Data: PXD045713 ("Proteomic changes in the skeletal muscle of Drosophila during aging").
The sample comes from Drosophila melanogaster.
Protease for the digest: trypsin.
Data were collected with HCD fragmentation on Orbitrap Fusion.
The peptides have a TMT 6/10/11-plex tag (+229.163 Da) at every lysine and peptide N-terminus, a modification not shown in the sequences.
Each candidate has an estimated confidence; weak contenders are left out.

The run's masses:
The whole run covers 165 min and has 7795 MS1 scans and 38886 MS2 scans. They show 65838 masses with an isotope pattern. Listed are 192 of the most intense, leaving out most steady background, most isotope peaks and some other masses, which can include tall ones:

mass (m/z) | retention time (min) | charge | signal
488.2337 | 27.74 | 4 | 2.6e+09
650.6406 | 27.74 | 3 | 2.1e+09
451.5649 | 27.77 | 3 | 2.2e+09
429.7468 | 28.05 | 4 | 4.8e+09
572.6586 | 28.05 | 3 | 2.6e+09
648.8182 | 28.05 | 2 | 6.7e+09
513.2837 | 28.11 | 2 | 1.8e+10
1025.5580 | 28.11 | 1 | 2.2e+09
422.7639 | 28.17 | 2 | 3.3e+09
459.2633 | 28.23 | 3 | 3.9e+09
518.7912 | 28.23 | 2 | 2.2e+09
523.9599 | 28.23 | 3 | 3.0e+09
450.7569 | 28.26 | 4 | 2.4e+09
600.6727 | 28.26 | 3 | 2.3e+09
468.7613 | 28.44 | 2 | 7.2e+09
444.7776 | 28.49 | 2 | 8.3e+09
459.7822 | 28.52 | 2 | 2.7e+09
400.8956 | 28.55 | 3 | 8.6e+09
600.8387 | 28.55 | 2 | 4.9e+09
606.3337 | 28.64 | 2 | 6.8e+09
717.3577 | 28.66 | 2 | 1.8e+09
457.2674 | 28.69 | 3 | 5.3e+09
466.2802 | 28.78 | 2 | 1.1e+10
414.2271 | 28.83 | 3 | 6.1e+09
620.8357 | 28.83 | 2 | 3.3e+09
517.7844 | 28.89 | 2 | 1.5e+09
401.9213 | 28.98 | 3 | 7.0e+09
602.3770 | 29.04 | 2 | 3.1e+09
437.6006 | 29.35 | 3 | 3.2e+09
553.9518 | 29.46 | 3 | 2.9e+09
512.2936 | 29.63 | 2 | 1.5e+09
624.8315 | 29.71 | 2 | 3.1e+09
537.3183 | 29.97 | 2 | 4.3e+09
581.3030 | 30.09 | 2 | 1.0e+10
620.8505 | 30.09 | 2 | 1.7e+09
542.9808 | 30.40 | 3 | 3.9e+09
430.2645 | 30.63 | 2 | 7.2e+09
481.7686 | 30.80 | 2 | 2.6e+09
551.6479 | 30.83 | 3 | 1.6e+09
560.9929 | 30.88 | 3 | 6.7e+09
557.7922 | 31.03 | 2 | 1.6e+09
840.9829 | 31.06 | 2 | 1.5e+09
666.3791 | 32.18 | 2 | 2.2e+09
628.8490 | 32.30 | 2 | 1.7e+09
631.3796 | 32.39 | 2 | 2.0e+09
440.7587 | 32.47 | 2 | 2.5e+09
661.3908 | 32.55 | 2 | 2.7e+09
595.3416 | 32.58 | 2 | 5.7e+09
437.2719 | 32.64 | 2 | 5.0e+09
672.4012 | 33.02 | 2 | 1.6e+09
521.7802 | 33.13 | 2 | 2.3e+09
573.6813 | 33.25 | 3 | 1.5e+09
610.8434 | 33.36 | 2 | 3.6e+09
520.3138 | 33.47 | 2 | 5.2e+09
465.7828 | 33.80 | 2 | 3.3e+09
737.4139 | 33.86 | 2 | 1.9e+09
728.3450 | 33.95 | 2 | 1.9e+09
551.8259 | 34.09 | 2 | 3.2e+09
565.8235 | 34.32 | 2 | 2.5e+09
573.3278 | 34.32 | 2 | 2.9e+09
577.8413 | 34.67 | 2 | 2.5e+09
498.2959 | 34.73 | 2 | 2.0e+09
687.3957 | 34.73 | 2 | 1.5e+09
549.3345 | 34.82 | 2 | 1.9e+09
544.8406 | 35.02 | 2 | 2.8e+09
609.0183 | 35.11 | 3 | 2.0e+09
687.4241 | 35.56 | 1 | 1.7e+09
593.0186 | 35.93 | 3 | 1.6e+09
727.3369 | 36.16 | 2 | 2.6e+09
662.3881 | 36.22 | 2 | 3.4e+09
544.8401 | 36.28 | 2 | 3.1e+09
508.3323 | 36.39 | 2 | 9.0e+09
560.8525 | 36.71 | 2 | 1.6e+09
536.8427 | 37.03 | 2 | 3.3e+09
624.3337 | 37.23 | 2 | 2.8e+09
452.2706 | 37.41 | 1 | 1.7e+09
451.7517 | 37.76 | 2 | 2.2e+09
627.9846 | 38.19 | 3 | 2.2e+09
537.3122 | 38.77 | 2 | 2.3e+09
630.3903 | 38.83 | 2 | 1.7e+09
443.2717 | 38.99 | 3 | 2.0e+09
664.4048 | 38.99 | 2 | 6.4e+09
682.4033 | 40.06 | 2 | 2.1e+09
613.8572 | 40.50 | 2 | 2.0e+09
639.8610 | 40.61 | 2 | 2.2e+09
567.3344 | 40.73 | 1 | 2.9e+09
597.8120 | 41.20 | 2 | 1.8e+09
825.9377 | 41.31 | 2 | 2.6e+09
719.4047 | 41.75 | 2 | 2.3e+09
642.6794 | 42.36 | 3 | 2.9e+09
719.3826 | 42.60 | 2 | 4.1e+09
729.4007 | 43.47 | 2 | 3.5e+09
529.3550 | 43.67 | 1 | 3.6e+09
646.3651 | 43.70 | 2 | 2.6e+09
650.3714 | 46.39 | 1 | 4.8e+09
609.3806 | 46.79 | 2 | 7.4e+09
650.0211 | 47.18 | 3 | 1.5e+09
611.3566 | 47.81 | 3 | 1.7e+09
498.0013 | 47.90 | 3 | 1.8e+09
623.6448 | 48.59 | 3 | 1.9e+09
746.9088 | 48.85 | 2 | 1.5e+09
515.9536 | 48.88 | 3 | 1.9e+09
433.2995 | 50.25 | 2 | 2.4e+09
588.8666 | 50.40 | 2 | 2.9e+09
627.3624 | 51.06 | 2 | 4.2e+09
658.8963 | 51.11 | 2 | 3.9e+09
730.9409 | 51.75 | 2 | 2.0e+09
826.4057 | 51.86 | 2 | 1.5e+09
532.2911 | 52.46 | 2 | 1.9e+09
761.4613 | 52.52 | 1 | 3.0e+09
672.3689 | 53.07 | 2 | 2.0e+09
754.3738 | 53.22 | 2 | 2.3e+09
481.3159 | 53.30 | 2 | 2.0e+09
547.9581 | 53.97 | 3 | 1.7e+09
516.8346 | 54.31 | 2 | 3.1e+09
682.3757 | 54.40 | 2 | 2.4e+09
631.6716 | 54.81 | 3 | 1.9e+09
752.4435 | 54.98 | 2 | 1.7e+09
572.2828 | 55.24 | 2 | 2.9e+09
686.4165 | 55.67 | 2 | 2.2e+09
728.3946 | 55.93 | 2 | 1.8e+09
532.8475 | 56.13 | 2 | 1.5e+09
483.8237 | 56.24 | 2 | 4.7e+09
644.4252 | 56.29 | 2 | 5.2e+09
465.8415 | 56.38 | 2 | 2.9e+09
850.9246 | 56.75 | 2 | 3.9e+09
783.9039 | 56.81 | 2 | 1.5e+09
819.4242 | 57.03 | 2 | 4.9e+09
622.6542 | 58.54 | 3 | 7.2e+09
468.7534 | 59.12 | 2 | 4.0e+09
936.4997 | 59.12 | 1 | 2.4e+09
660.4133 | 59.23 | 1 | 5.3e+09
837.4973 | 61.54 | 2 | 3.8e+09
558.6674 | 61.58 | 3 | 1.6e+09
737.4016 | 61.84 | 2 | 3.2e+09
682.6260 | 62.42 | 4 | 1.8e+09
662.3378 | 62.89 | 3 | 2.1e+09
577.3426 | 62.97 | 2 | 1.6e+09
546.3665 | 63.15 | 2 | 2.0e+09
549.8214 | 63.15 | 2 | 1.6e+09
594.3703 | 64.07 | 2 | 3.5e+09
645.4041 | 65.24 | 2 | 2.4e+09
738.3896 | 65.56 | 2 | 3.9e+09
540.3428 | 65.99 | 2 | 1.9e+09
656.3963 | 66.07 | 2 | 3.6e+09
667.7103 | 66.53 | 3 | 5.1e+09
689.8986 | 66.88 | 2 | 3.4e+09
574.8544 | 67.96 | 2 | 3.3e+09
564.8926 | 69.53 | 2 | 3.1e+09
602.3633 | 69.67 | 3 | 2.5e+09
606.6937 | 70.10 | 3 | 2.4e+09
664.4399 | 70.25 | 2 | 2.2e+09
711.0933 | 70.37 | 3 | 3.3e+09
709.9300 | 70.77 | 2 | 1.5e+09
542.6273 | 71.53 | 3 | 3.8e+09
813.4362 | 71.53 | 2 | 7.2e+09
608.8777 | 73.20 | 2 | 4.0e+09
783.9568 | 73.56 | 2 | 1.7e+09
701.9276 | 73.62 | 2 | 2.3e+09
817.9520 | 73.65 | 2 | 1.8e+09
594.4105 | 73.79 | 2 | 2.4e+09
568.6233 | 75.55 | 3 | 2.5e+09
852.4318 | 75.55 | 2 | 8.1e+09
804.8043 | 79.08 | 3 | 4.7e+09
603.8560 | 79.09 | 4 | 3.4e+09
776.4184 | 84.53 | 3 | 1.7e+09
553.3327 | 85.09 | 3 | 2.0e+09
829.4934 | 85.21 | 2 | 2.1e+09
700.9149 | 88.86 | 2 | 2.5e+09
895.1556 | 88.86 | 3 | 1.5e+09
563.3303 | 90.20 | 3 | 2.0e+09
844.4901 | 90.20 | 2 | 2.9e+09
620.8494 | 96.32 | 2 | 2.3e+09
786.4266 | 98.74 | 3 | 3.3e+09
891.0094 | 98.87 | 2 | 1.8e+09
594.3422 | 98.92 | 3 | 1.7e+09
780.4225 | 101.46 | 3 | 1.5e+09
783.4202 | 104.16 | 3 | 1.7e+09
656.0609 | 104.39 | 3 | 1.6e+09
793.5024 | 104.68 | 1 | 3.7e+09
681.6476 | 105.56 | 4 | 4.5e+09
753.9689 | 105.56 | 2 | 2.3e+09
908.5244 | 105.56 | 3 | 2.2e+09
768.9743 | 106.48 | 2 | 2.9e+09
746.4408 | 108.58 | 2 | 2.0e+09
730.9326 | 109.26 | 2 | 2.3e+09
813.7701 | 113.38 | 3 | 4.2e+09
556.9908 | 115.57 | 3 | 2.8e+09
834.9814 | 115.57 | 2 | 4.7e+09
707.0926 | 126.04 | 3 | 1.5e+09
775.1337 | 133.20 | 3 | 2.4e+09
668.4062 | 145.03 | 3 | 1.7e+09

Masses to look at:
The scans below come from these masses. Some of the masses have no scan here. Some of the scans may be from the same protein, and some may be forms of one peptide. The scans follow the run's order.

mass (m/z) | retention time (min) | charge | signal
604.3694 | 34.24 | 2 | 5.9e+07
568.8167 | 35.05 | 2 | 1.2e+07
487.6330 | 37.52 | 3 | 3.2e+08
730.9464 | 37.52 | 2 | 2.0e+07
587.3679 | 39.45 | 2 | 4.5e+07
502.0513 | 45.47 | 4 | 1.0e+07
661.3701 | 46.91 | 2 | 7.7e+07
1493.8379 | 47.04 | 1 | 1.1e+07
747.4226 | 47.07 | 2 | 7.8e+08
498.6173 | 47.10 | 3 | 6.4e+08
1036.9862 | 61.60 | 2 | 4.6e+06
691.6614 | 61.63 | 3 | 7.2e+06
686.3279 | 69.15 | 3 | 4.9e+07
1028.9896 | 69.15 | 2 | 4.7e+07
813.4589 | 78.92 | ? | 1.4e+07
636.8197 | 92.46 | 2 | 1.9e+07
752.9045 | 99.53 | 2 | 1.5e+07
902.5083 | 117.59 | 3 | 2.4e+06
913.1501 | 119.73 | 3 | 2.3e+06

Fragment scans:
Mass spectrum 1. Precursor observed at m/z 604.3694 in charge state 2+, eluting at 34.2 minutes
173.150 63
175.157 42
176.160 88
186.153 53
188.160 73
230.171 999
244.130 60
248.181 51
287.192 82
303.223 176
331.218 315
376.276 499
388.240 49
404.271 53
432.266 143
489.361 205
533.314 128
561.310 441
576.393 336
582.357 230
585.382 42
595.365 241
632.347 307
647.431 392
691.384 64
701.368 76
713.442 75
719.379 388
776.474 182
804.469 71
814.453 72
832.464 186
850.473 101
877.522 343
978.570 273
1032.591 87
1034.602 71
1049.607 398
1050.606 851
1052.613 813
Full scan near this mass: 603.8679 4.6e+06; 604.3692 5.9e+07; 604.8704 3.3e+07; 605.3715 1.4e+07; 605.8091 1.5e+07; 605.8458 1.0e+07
Sequence: TTEASLK
Match probability: 99%
Peak annotations: {"376.28": "y1", "489.36": "y2", "576.39": "y3", "647.43": "y4", "776.47": "y5", "877.52": "y6", "331.22": "b1", "432.27": "b2", "561.31": "b3", "632.35": "b4", "719.38": "b5", "832.46": "b6", "701.37": "b5-H2O", "814.45": "b6-H2O", "303.22": "a1", "404.27": "a2", "533.31": "a3", "691.38": "a5", "804.47": "a6", "595.37": "precursor-H2O++", "230.17": "whole tag"}

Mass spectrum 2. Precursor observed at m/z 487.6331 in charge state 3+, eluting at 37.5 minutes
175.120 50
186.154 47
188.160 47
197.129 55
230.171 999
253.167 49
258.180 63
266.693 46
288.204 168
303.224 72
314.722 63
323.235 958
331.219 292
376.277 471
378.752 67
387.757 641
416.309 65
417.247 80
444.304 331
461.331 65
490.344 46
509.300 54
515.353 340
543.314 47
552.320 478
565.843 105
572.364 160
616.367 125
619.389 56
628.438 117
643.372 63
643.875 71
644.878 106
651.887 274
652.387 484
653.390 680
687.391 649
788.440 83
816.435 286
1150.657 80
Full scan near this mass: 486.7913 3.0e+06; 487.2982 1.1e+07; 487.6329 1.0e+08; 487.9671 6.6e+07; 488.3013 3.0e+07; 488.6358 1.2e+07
Sequence: TIQDEIRK
Match probability: 99%
Peak annotations: {"376.28": "y1", "266.69": "y2++", "323.24": "y3++", "387.76": "y4++", "509.30": "y6++", "565.84": "y7++", "331.22": "b1", "444.30": "b2", "572.36": "b3", "687.39": "b4", "816.44": "b5", "543.31": "b7++", "515.35": "y2-NH3", "258.18": "y2-NH3++", "628.44": "y3-NH3", "314.72": "y3-NH3++", "378.75": "y4-H2O++", "303.22": "a1", "416.31": "a2", "788.44": "a5", "230.17": "whole tag"}

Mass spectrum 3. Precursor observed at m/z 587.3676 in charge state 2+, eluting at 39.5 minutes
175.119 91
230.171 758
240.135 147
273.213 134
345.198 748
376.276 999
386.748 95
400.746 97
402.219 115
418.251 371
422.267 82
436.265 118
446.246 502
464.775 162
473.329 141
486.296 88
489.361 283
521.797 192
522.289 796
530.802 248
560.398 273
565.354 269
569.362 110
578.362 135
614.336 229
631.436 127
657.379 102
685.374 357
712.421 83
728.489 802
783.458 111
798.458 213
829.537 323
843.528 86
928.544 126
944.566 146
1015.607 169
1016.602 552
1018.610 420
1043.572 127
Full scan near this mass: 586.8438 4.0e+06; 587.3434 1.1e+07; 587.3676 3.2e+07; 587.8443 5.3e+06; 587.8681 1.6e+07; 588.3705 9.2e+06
Sequence: DTPAALK
Match probability: 99%
Peak annotations: {"376.28": "y1", "489.36": "y2", "560.40": "y3", "631.44": "y4", "728.49": "y5", "829.54": "y6", "345.20": "b1", "446.25": "b2", "614.34": "b4", "685.37": "b5", "798.46": "b6", "418.25": "a2", "657.38": "a5", "578.36": "precursor-H2O++", "240.14": "int. PAA", "230.17": "whole tag"}

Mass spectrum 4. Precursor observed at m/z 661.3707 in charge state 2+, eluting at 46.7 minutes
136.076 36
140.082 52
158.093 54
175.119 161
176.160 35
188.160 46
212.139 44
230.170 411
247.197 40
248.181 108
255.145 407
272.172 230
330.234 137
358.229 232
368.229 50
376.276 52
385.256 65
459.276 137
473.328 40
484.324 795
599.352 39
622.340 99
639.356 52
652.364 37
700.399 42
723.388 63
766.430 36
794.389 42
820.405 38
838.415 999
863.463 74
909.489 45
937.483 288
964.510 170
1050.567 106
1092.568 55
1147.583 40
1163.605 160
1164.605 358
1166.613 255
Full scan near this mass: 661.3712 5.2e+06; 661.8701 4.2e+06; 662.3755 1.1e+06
Sequence: QTYTDVLPR
Match probability: 99%
Peak annotations: {"175.12": "y1", "272.17": "y2", "385.26": "y3", "484.32": "y4", "599.35": "y5", "700.40": "y6", "863.46": "y7", "964.51": "y8", "358.23": "b1", "459.28": "b2", "622.34": "b3", "723.39": "b4", "838.42": "b5", "937.48": "b6", "1050.57": "b7", "158.09": "y1-NH3", "255.15": "y2-NH3", "368.23": "y3-NH3", "820.41": "b5-H2O", "330.23": "a1", "909.49": "a6", "652.36": "precursor-H2O++", "136.08": "imm Y", "230.17": "whole tag"}

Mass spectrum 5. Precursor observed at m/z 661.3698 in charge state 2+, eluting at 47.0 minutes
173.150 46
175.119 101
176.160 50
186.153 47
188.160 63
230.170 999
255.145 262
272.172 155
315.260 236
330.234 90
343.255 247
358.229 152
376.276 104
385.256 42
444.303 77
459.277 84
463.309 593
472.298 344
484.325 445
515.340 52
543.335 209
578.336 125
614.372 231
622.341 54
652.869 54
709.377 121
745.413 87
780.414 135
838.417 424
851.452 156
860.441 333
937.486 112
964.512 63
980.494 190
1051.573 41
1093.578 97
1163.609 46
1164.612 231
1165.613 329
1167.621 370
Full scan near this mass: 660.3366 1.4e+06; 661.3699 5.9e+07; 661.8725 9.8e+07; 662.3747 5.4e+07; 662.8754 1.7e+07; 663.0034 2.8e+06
The same precursor as scan 4 and at about the same time. Recurring here: scan 4's b3, b5, b6, y1, y2, y3, y4 and y8.
Sequence: QTYTDVLPR
Match probability: 99%
Peak annotations: {"175.12": "y1", "272.17": "y2", "385.26": "y3", "484.33": "y4", "964.51": "y8", "358.23": "b1", "459.28": "b2", "622.34": "b3", "838.42": "b5", "937.49": "b6", "255.15": "y2-NH3", "330.23": "a1", "230.17": "whole tag"}
Probably mixed in: IEAAMDSK, charge 2, m/z 661.87; its peaks: y1 376.28, y2 463.31, b2 472.30, b3 543.34, y3 578.34, b4 614.37, y4 709.38, b5 745.41, y5 780.41, y6 851.45, b6 860.44, y7 980.49

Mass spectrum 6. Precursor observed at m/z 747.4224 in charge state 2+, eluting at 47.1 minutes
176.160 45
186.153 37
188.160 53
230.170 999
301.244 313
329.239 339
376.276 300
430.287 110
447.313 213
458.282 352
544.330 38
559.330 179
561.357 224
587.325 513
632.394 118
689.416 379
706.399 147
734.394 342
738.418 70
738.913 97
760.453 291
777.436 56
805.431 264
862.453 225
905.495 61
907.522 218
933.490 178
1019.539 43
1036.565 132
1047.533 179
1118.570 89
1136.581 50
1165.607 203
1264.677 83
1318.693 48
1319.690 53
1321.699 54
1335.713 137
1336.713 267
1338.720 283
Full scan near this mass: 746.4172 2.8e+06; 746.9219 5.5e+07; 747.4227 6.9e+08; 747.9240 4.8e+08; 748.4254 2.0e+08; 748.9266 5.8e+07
Sequence: VEEFAGANAK
Match probability: 99%
Peak annotations: {"376.28": "y1", "447.31": "y2", "561.36": "y3", "632.39": "y4", "689.42": "y5", "760.45": "y6", "907.52": "y7", "1036.57": "y8", "1165.61": "y9", "329.24": "b1", "458.28": "b2", "587.33": "b3", "734.39": "b4", "805.43": "b5", "862.45": "b6", "933.49": "b7", "1047.53": "b8", "1118.57": "b9", "544.33": "y3-NH3", "1019.54": "y8-NH3", "301.24": "a1", "430.29": "a2", "559.33": "a3", "706.40": "a4", "777.44": "a5", "905.50": "a7", "738.42": "precursor-H2O++", "738.91": "precursor-NH3++", "230.17": "whole tag"}

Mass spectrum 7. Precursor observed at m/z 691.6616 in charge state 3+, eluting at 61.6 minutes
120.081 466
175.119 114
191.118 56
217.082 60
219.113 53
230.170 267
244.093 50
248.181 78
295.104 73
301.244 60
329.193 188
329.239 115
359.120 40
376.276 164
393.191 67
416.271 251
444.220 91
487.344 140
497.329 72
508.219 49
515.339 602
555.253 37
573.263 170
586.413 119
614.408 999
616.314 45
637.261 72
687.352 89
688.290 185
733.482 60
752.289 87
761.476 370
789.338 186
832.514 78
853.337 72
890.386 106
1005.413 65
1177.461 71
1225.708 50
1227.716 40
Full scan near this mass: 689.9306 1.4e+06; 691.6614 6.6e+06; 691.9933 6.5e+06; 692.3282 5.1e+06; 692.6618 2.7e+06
Sequence: VSVVFAGDDTTDEDAM[+15.9949]R
Match probability: 99%
Peak annotations: {"175.12": "y1", "393.19": "y3", "508.22": "y4", "637.26": "y5", "752.29": "y6", "853.34": "y7", "329.24": "b1", "416.27": "b2", "515.34": "b3", "614.41": "b4", "761.48": "b5", "832.51": "b6", "329.19": "y3-CH4SO", "444.22": "y4-CH4SO", "573.26": "y5-CH4SO", "688.29": "y6-CH4SO", "789.34": "y7-CH4SO", "890.39": "y8-CH4SO", "1005.41": "y9-CH4SO", "1177.46": "y11-CH4SO", "497.33": "b3-H2O", "301.24": "a1", "487.34": "a3", "586.41": "a4", "733.48": "a5", "191.12": "int. FA-CO", "217.08": "int. DT", "219.11": "int. FA", "244.09": "int. AGD", "359.12": "int. AGDD", "120.08": "imm F", "230.17": "whole tag"}

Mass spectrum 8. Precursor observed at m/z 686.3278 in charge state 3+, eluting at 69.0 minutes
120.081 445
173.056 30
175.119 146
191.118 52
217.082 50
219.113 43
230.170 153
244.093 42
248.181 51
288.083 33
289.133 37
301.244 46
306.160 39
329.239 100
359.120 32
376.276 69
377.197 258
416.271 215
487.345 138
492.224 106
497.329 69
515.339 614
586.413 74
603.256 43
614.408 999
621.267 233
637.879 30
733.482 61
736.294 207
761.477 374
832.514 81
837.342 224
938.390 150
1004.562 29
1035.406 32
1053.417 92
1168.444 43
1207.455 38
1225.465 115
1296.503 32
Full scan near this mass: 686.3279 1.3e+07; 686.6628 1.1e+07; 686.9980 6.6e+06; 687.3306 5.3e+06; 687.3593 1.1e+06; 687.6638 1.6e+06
Against scan 7, this peptide measures about 16.00 Da lighter. The peaks in common include scan 7's b1, b2, b3, b4, b5, b6 and y1. Shifted by that mass: scan 7's y3 to 377.20, y4 to 492.22, y5 to 621.27, y6 to 736.29, y7 to 837.34.
Sequence: VSVVFAGDDTTDEDAMR
Match probability: 99%
Peak annotations: {"175.12": "y1", "306.16": "y2", "377.20": "y3", "492.22": "y4", "621.27": "y5", "736.29": "y6", "837.34": "y7", "938.39": "y8", "1053.42": "y9", "1168.44": "y10", "1225.47": "y11", "1296.50": "y12", "329.24": "b1", "416.27": "b2", "515.34": "b3", "614.41": "b4", "761.48": "b5", "832.51": "b6", "1004.56": "b8", "289.13": "y2-NH3", "603.26": "y5-H2O", "1035.41": "y9-H2O", "1207.46": "y11-H2O", "497.33": "b3-H2O", "301.24": "a1", "487.35": "a3", "586.41": "a4", "733.48": "a5", "173.06": "int. GD", "191.12": "int. FA-CO", "217.08": "int. DT", "219.11": "int. FA", "244.09": "int. AGD", "288.08": "int. GDD", "359.12": "int. AGDD", "120.08": "imm F", "230.17": "whole tag"}

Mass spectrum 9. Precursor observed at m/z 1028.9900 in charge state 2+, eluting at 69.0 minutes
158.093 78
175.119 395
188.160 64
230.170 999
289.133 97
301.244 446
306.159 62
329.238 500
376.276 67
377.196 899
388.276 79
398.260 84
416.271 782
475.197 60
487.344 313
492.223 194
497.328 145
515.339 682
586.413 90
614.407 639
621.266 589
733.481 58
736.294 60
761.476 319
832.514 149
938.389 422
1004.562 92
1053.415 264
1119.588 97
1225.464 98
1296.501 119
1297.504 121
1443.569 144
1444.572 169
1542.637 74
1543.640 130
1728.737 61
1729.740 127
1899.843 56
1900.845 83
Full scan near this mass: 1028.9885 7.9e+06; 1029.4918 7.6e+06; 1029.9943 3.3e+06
The same neutral mass as scan 8, in a different charge state and at about the same time. The peaks in common include scan 8's y3, y4, y5, y6, y8, y9, y11 and y12.
Sequence: VSVVFAGDDTTDEDAMR
Match probability: 99%
Peak annotations: {"175.12": "y1", "306.16": "y2", "377.20": "y3", "492.22": "y4", "621.27": "y5", "736.29": "y6", "938.39": "y8", "1053.42": "y9", "1225.46": "y11", "1296.50": "y12", "1443.57": "y13", "1542.64": "y14", "1728.74": "y16", "329.24": "b1", "416.27": "b2", "515.34": "b3", "614.41": "b4", "761.48": "b5", "832.51": "b6", "1004.56": "b8", "1119.59": "b9", "158.09": "y1-NH3", "289.13": "y2-NH3", "475.20": "y4-NH3", "398.26": "b2-H2O", "497.33": "b3-H2O", "301.24": "a1", "388.28": "a2", "487.34": "a3", "586.41": "a4", "733.48": "a5", "230.17": "whole tag", "1297.50": "y12 iso1", "1444.57": "y13 iso1", "1543.64": "y14 iso1"}

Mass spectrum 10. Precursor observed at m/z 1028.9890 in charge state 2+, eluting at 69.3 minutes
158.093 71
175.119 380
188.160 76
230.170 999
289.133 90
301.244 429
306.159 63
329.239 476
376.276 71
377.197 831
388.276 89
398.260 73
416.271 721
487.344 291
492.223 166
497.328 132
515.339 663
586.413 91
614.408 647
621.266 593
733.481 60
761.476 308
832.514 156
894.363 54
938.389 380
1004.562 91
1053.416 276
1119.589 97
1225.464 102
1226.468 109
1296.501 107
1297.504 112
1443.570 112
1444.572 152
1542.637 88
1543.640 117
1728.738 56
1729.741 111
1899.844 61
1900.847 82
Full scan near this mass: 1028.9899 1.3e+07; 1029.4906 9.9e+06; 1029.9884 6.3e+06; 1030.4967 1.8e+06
The same neutral mass as scan 8, at another charge and at about the same time. Shared peaks include that scan's y2, y3, y4, y5, y8, y9, y11 and y12.
Sequence: VSVVFAGDDTTDEDAMR
Match probability: 99%
Peak annotations: {"175.12": "y1", "306.16": "y2", "377.20": "y3", "492.22": "y4", "621.27": "y5", "938.39": "y8", "1053.42": "y9", "1225.46": "y11", "1296.50": "y12", "1443.57": "y13", "1542.64": "y14", "1728.74": "y16", "329.24": "b1", "416.27": "b2", "515.34": "b3", "614.41": "b4", "761.48": "b5", "832.51": "b6", "1004.56": "b8", "1119.59": "b9", "158.09": "y1-NH3", "289.13": "y2-NH3", "398.26": "b2-H2O", "497.33": "b3-H2O", "301.24": "a1", "388.28": "a2", "487.34": "a3", "586.41": "a4", "733.48": "a5", "230.17": "whole tag", "1226.47": "y11 iso1", "1297.50": "y12 iso1", "1444.57": "y13 iso1", "1543.64": "y14 iso1", "1729.74": "y16 iso1"}

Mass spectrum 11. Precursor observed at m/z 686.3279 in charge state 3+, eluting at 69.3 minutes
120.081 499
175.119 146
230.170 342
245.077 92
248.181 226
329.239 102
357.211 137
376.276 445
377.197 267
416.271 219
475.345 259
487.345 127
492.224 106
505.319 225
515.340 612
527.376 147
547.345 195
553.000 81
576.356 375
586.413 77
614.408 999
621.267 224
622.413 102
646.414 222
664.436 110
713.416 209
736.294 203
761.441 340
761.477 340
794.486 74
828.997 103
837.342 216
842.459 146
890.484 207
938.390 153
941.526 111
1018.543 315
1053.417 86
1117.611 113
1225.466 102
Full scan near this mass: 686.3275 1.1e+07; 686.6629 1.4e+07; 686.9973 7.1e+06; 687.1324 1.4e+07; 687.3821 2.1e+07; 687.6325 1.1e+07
Same precursor as scan 8 and at about the same time. Shared peaks include that scan's y3, y4, y5, y6, y7, y8, y9 and y11.
Sequence: VSVVFAGDDTTDEDAMR
Match probability: 99%
Peak annotations: {"175.12": "y1", "377.20": "y3", "492.22": "y4", "621.27": "y5", "736.29": "y6", "837.34": "y7", "938.39": "y8", "1053.42": "y9", "1225.47": "y11", "329.24": "b1", "416.27": "b2", "515.34": "b3", "614.41": "b4", "761.48": "b5", "487.35": "a3", "586.41": "a4", "245.08": "int. DE", "120.08": "imm F", "230.17": "whole tag"}

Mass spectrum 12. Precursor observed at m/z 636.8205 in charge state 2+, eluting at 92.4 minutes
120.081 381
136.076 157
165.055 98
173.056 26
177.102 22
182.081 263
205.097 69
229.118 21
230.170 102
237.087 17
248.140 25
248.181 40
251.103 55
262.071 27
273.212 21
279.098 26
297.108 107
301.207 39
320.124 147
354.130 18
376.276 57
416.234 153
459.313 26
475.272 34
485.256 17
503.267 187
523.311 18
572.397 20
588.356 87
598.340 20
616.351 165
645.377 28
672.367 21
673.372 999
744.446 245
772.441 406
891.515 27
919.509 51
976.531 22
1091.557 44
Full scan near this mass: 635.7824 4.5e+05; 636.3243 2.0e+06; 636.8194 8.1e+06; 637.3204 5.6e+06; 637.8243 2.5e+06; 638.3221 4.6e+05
Sequence: ADSLGVFGDY
Match probability: 99%
Peak annotations: {"182.08": "y1", "297.11": "y2", "354.13": "y3", "301.21": "b1", "416.23": "b2", "503.27": "b3", "616.35": "b4", "673.37": "b5", "772.44": "b6", "919.51": "b7", "976.53": "b8", "1091.56": "b9", "279.10": "y2-H2O", "485.26": "b3-H2O", "598.34": "b4-H2O", "273.21": "a1", "475.27": "a3", "588.36": "a4", "645.38": "a5", "744.45": "a6", "891.52": "a7", "173.06": "int. GD", "177.10": "int. FG-CO", "205.10": "int. FG", "320.12": "int. FGD", "120.08": "imm F", "136.08": "imm Y", "230.17": "whole tag"}

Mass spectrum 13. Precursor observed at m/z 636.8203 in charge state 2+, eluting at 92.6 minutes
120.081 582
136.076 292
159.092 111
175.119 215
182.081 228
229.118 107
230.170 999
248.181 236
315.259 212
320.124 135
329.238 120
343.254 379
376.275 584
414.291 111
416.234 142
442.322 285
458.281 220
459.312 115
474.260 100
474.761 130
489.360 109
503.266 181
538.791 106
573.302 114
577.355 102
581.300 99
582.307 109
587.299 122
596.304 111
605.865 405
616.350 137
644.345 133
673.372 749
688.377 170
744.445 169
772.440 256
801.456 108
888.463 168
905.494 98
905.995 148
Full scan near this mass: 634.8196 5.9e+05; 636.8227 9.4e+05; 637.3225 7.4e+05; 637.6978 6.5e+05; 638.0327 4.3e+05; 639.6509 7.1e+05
The same precursor as scan 12 and at about the same time. The peaks in common include that scan's b2, b3, b4, b5, b6 and y1.
Sequence: ADSLGVFGDY
Match probability: 99%
Peak annotations: {"182.08": "y1", "416.23": "b2", "503.27": "b3", "616.35": "b4", "673.37": "b5", "772.44": "b6", "744.45": "a6", "320.12": "int. FGD", "120.08": "imm F", "136.08": "imm Y", "230.17": "whole tag"}

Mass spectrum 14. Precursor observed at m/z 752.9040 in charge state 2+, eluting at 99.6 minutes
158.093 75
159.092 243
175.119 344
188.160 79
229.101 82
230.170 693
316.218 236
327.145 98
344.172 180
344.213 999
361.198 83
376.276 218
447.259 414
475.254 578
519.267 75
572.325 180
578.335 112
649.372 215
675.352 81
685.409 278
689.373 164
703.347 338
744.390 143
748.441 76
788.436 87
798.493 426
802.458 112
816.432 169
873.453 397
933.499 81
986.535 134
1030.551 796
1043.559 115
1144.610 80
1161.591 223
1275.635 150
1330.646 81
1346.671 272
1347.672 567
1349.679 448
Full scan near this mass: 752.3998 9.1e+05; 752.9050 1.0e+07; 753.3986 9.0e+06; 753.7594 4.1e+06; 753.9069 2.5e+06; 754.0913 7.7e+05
Sequence: NMPMLGLGTWR
Match probability: 99%
Peak annotations: {"175.12": "y1", "361.20": "y2", "519.27": "y4", "689.37": "y6", "802.46": "y7", "933.50": "y8", "1030.55": "y9", "1161.59": "y10", "344.21": "b1", "475.25": "b2", "703.35": "b4", "816.43": "b5", "873.45": "b6", "986.54": "b7", "1043.56": "b8", "1144.61": "b9", "158.09": "y1-NH3", "344.17": "y2-NH3", "316.22": "a1", "447.26": "a2", "675.35": "a4", "788.44": "a5", "744.39": "precursor-NH3++", "229.10": "int. MP", "159.09": "imm W", "230.17": "whole tag"}
Probably mixed in: DVQILPDTSLAQVASDK, charge 3, m/z 753.43; its peaks: y1 376.28, b3 572.33, y3 578.34, y4 649.37, b4 685.41, y5 748.44, b5 798.49

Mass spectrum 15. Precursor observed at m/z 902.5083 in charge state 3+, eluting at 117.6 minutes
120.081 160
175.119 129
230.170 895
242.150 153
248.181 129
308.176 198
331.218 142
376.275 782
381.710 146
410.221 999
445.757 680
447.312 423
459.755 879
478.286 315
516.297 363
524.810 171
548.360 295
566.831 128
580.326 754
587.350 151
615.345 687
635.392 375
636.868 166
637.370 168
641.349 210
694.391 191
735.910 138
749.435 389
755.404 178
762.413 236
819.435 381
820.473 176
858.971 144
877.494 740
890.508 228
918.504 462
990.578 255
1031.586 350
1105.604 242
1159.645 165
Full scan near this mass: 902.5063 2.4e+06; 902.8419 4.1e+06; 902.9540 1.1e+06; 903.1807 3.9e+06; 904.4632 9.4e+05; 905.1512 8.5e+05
Sequence: TFHFGVLQLNTLDLGANSTAK
Match probability: 99%
Peak annotations: {"376.28": "y1", "447.31": "y2", "548.36": "y3", "635.39": "y4", "749.44": "y5", "820.47": "y6", "877.49": "y7", "990.58": "y8", "1105.60": "y9", "331.22": "b1", "478.29": "b2", "615.35": "b3", "308.18": "b3++", "762.41": "b4", "381.71": "b4++", "819.44": "b5", "410.22": "b5++", "918.50": "b6", "459.76": "b6++", "1031.59": "b7", "516.30": "b7++", "1159.65": "b8", "580.33": "b8++", "636.87": "b9++", "587.35": "a3", "890.51": "a6", "242.15": "int. LQ", "120.08": "imm F", "230.17": "whole tag", "637.37": "b9++ iso1"}

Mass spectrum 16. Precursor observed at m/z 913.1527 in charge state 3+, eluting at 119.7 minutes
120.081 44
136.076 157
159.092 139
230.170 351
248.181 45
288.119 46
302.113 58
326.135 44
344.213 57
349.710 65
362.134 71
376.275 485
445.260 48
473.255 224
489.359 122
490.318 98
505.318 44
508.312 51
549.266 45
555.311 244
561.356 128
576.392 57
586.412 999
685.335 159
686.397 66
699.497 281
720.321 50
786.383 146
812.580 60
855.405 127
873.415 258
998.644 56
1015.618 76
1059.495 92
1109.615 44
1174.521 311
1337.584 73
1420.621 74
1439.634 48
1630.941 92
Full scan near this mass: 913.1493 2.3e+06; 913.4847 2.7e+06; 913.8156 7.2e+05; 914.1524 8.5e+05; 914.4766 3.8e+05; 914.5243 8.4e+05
Sequence: NEPDTSWDYTLSTGEILPIK
Match probability: 99%
Peak annotations: {"376.28": "y1", "489.36": "y2", "586.41": "y3", "699.50": "y4", "812.58": "y5", "998.64": "y7", "344.21": "b1", "473.26": "b2", "685.34": "b4", "786.38": "b5", "873.42": "b6", "1059.50": "b7", "1174.52": "b8", "1337.58": "b9", "855.41": "b6-H2O", "1420.62": "b10-H2O", "445.26": "a2", "288.12": "int. TGE", "302.11": "int. WD", "136.08": "imm Y", "159.09": "imm W", "230.17": "whole tag"}

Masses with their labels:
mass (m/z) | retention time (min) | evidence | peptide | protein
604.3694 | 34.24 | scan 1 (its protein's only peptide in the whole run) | TTEASLK | Hcs (rests on one peptide)
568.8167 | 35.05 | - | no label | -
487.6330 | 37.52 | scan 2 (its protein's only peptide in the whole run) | TIQDEIRK | coro (rests on one peptide)
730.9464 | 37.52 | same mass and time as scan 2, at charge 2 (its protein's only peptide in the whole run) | TIQDEIRK | coro (rests on one peptide)
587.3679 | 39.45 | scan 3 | DTPAALK | Tpp
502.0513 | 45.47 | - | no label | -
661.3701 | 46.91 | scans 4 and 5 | QTYTDVLPR | RH54067p (Q8SXE7)
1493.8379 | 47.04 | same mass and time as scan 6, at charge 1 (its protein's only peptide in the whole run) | VEEFAGANAK | Trx2 (rests on one peptide)
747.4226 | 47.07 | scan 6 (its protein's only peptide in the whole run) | VEEFAGANAK | Trx2 (rests on one peptide)
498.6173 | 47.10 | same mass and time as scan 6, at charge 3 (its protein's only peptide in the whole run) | VEEFAGANAK | Trx2 (rests on one peptide)
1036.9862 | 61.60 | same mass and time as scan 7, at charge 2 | VSVVFAGDDTTDEDAM[+15.9949]R | Tpp
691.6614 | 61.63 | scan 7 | VSVVFAGDDTTDEDAM[+15.9949]R | Tpp
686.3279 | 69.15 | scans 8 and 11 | VSVVFAGDDTTDEDAMR | Tpp
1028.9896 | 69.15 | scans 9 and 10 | VSVVFAGDDTTDEDAMR | Tpp
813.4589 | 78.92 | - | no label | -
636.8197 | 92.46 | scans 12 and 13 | ADSLGVFGDY | RH54067p (Q8SXE7)
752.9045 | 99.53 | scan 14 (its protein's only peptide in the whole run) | NMPMLGLGTWR | Ar7 (rests on one peptide)
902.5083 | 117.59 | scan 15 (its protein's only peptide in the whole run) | TFHFGVLQLNTLDLGANSTAK | Large ribosomal subunit protein mL37 (B3DNM7) (rests on one peptide)
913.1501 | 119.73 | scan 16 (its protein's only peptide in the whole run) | NEPDTSWDYTLSTGEILPIK | Smooth, isoform U (A0A0B4K8A1) (rests on one peptide)

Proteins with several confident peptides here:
- Scans 3, 7, 8, 9, 10 and 11: 2 peptides of Trehalose 6-phosphate phosphatase (Tpp, C9QPE7). These scans cover residues 175-181 and 236-252 of its 296 residues.
- Scans 4, 5, 12 and 13: 2 peptides of RH54067p (CG9498, Q8SXE7). These scans cover residues 104-112 and 415-424 of its 424 residues.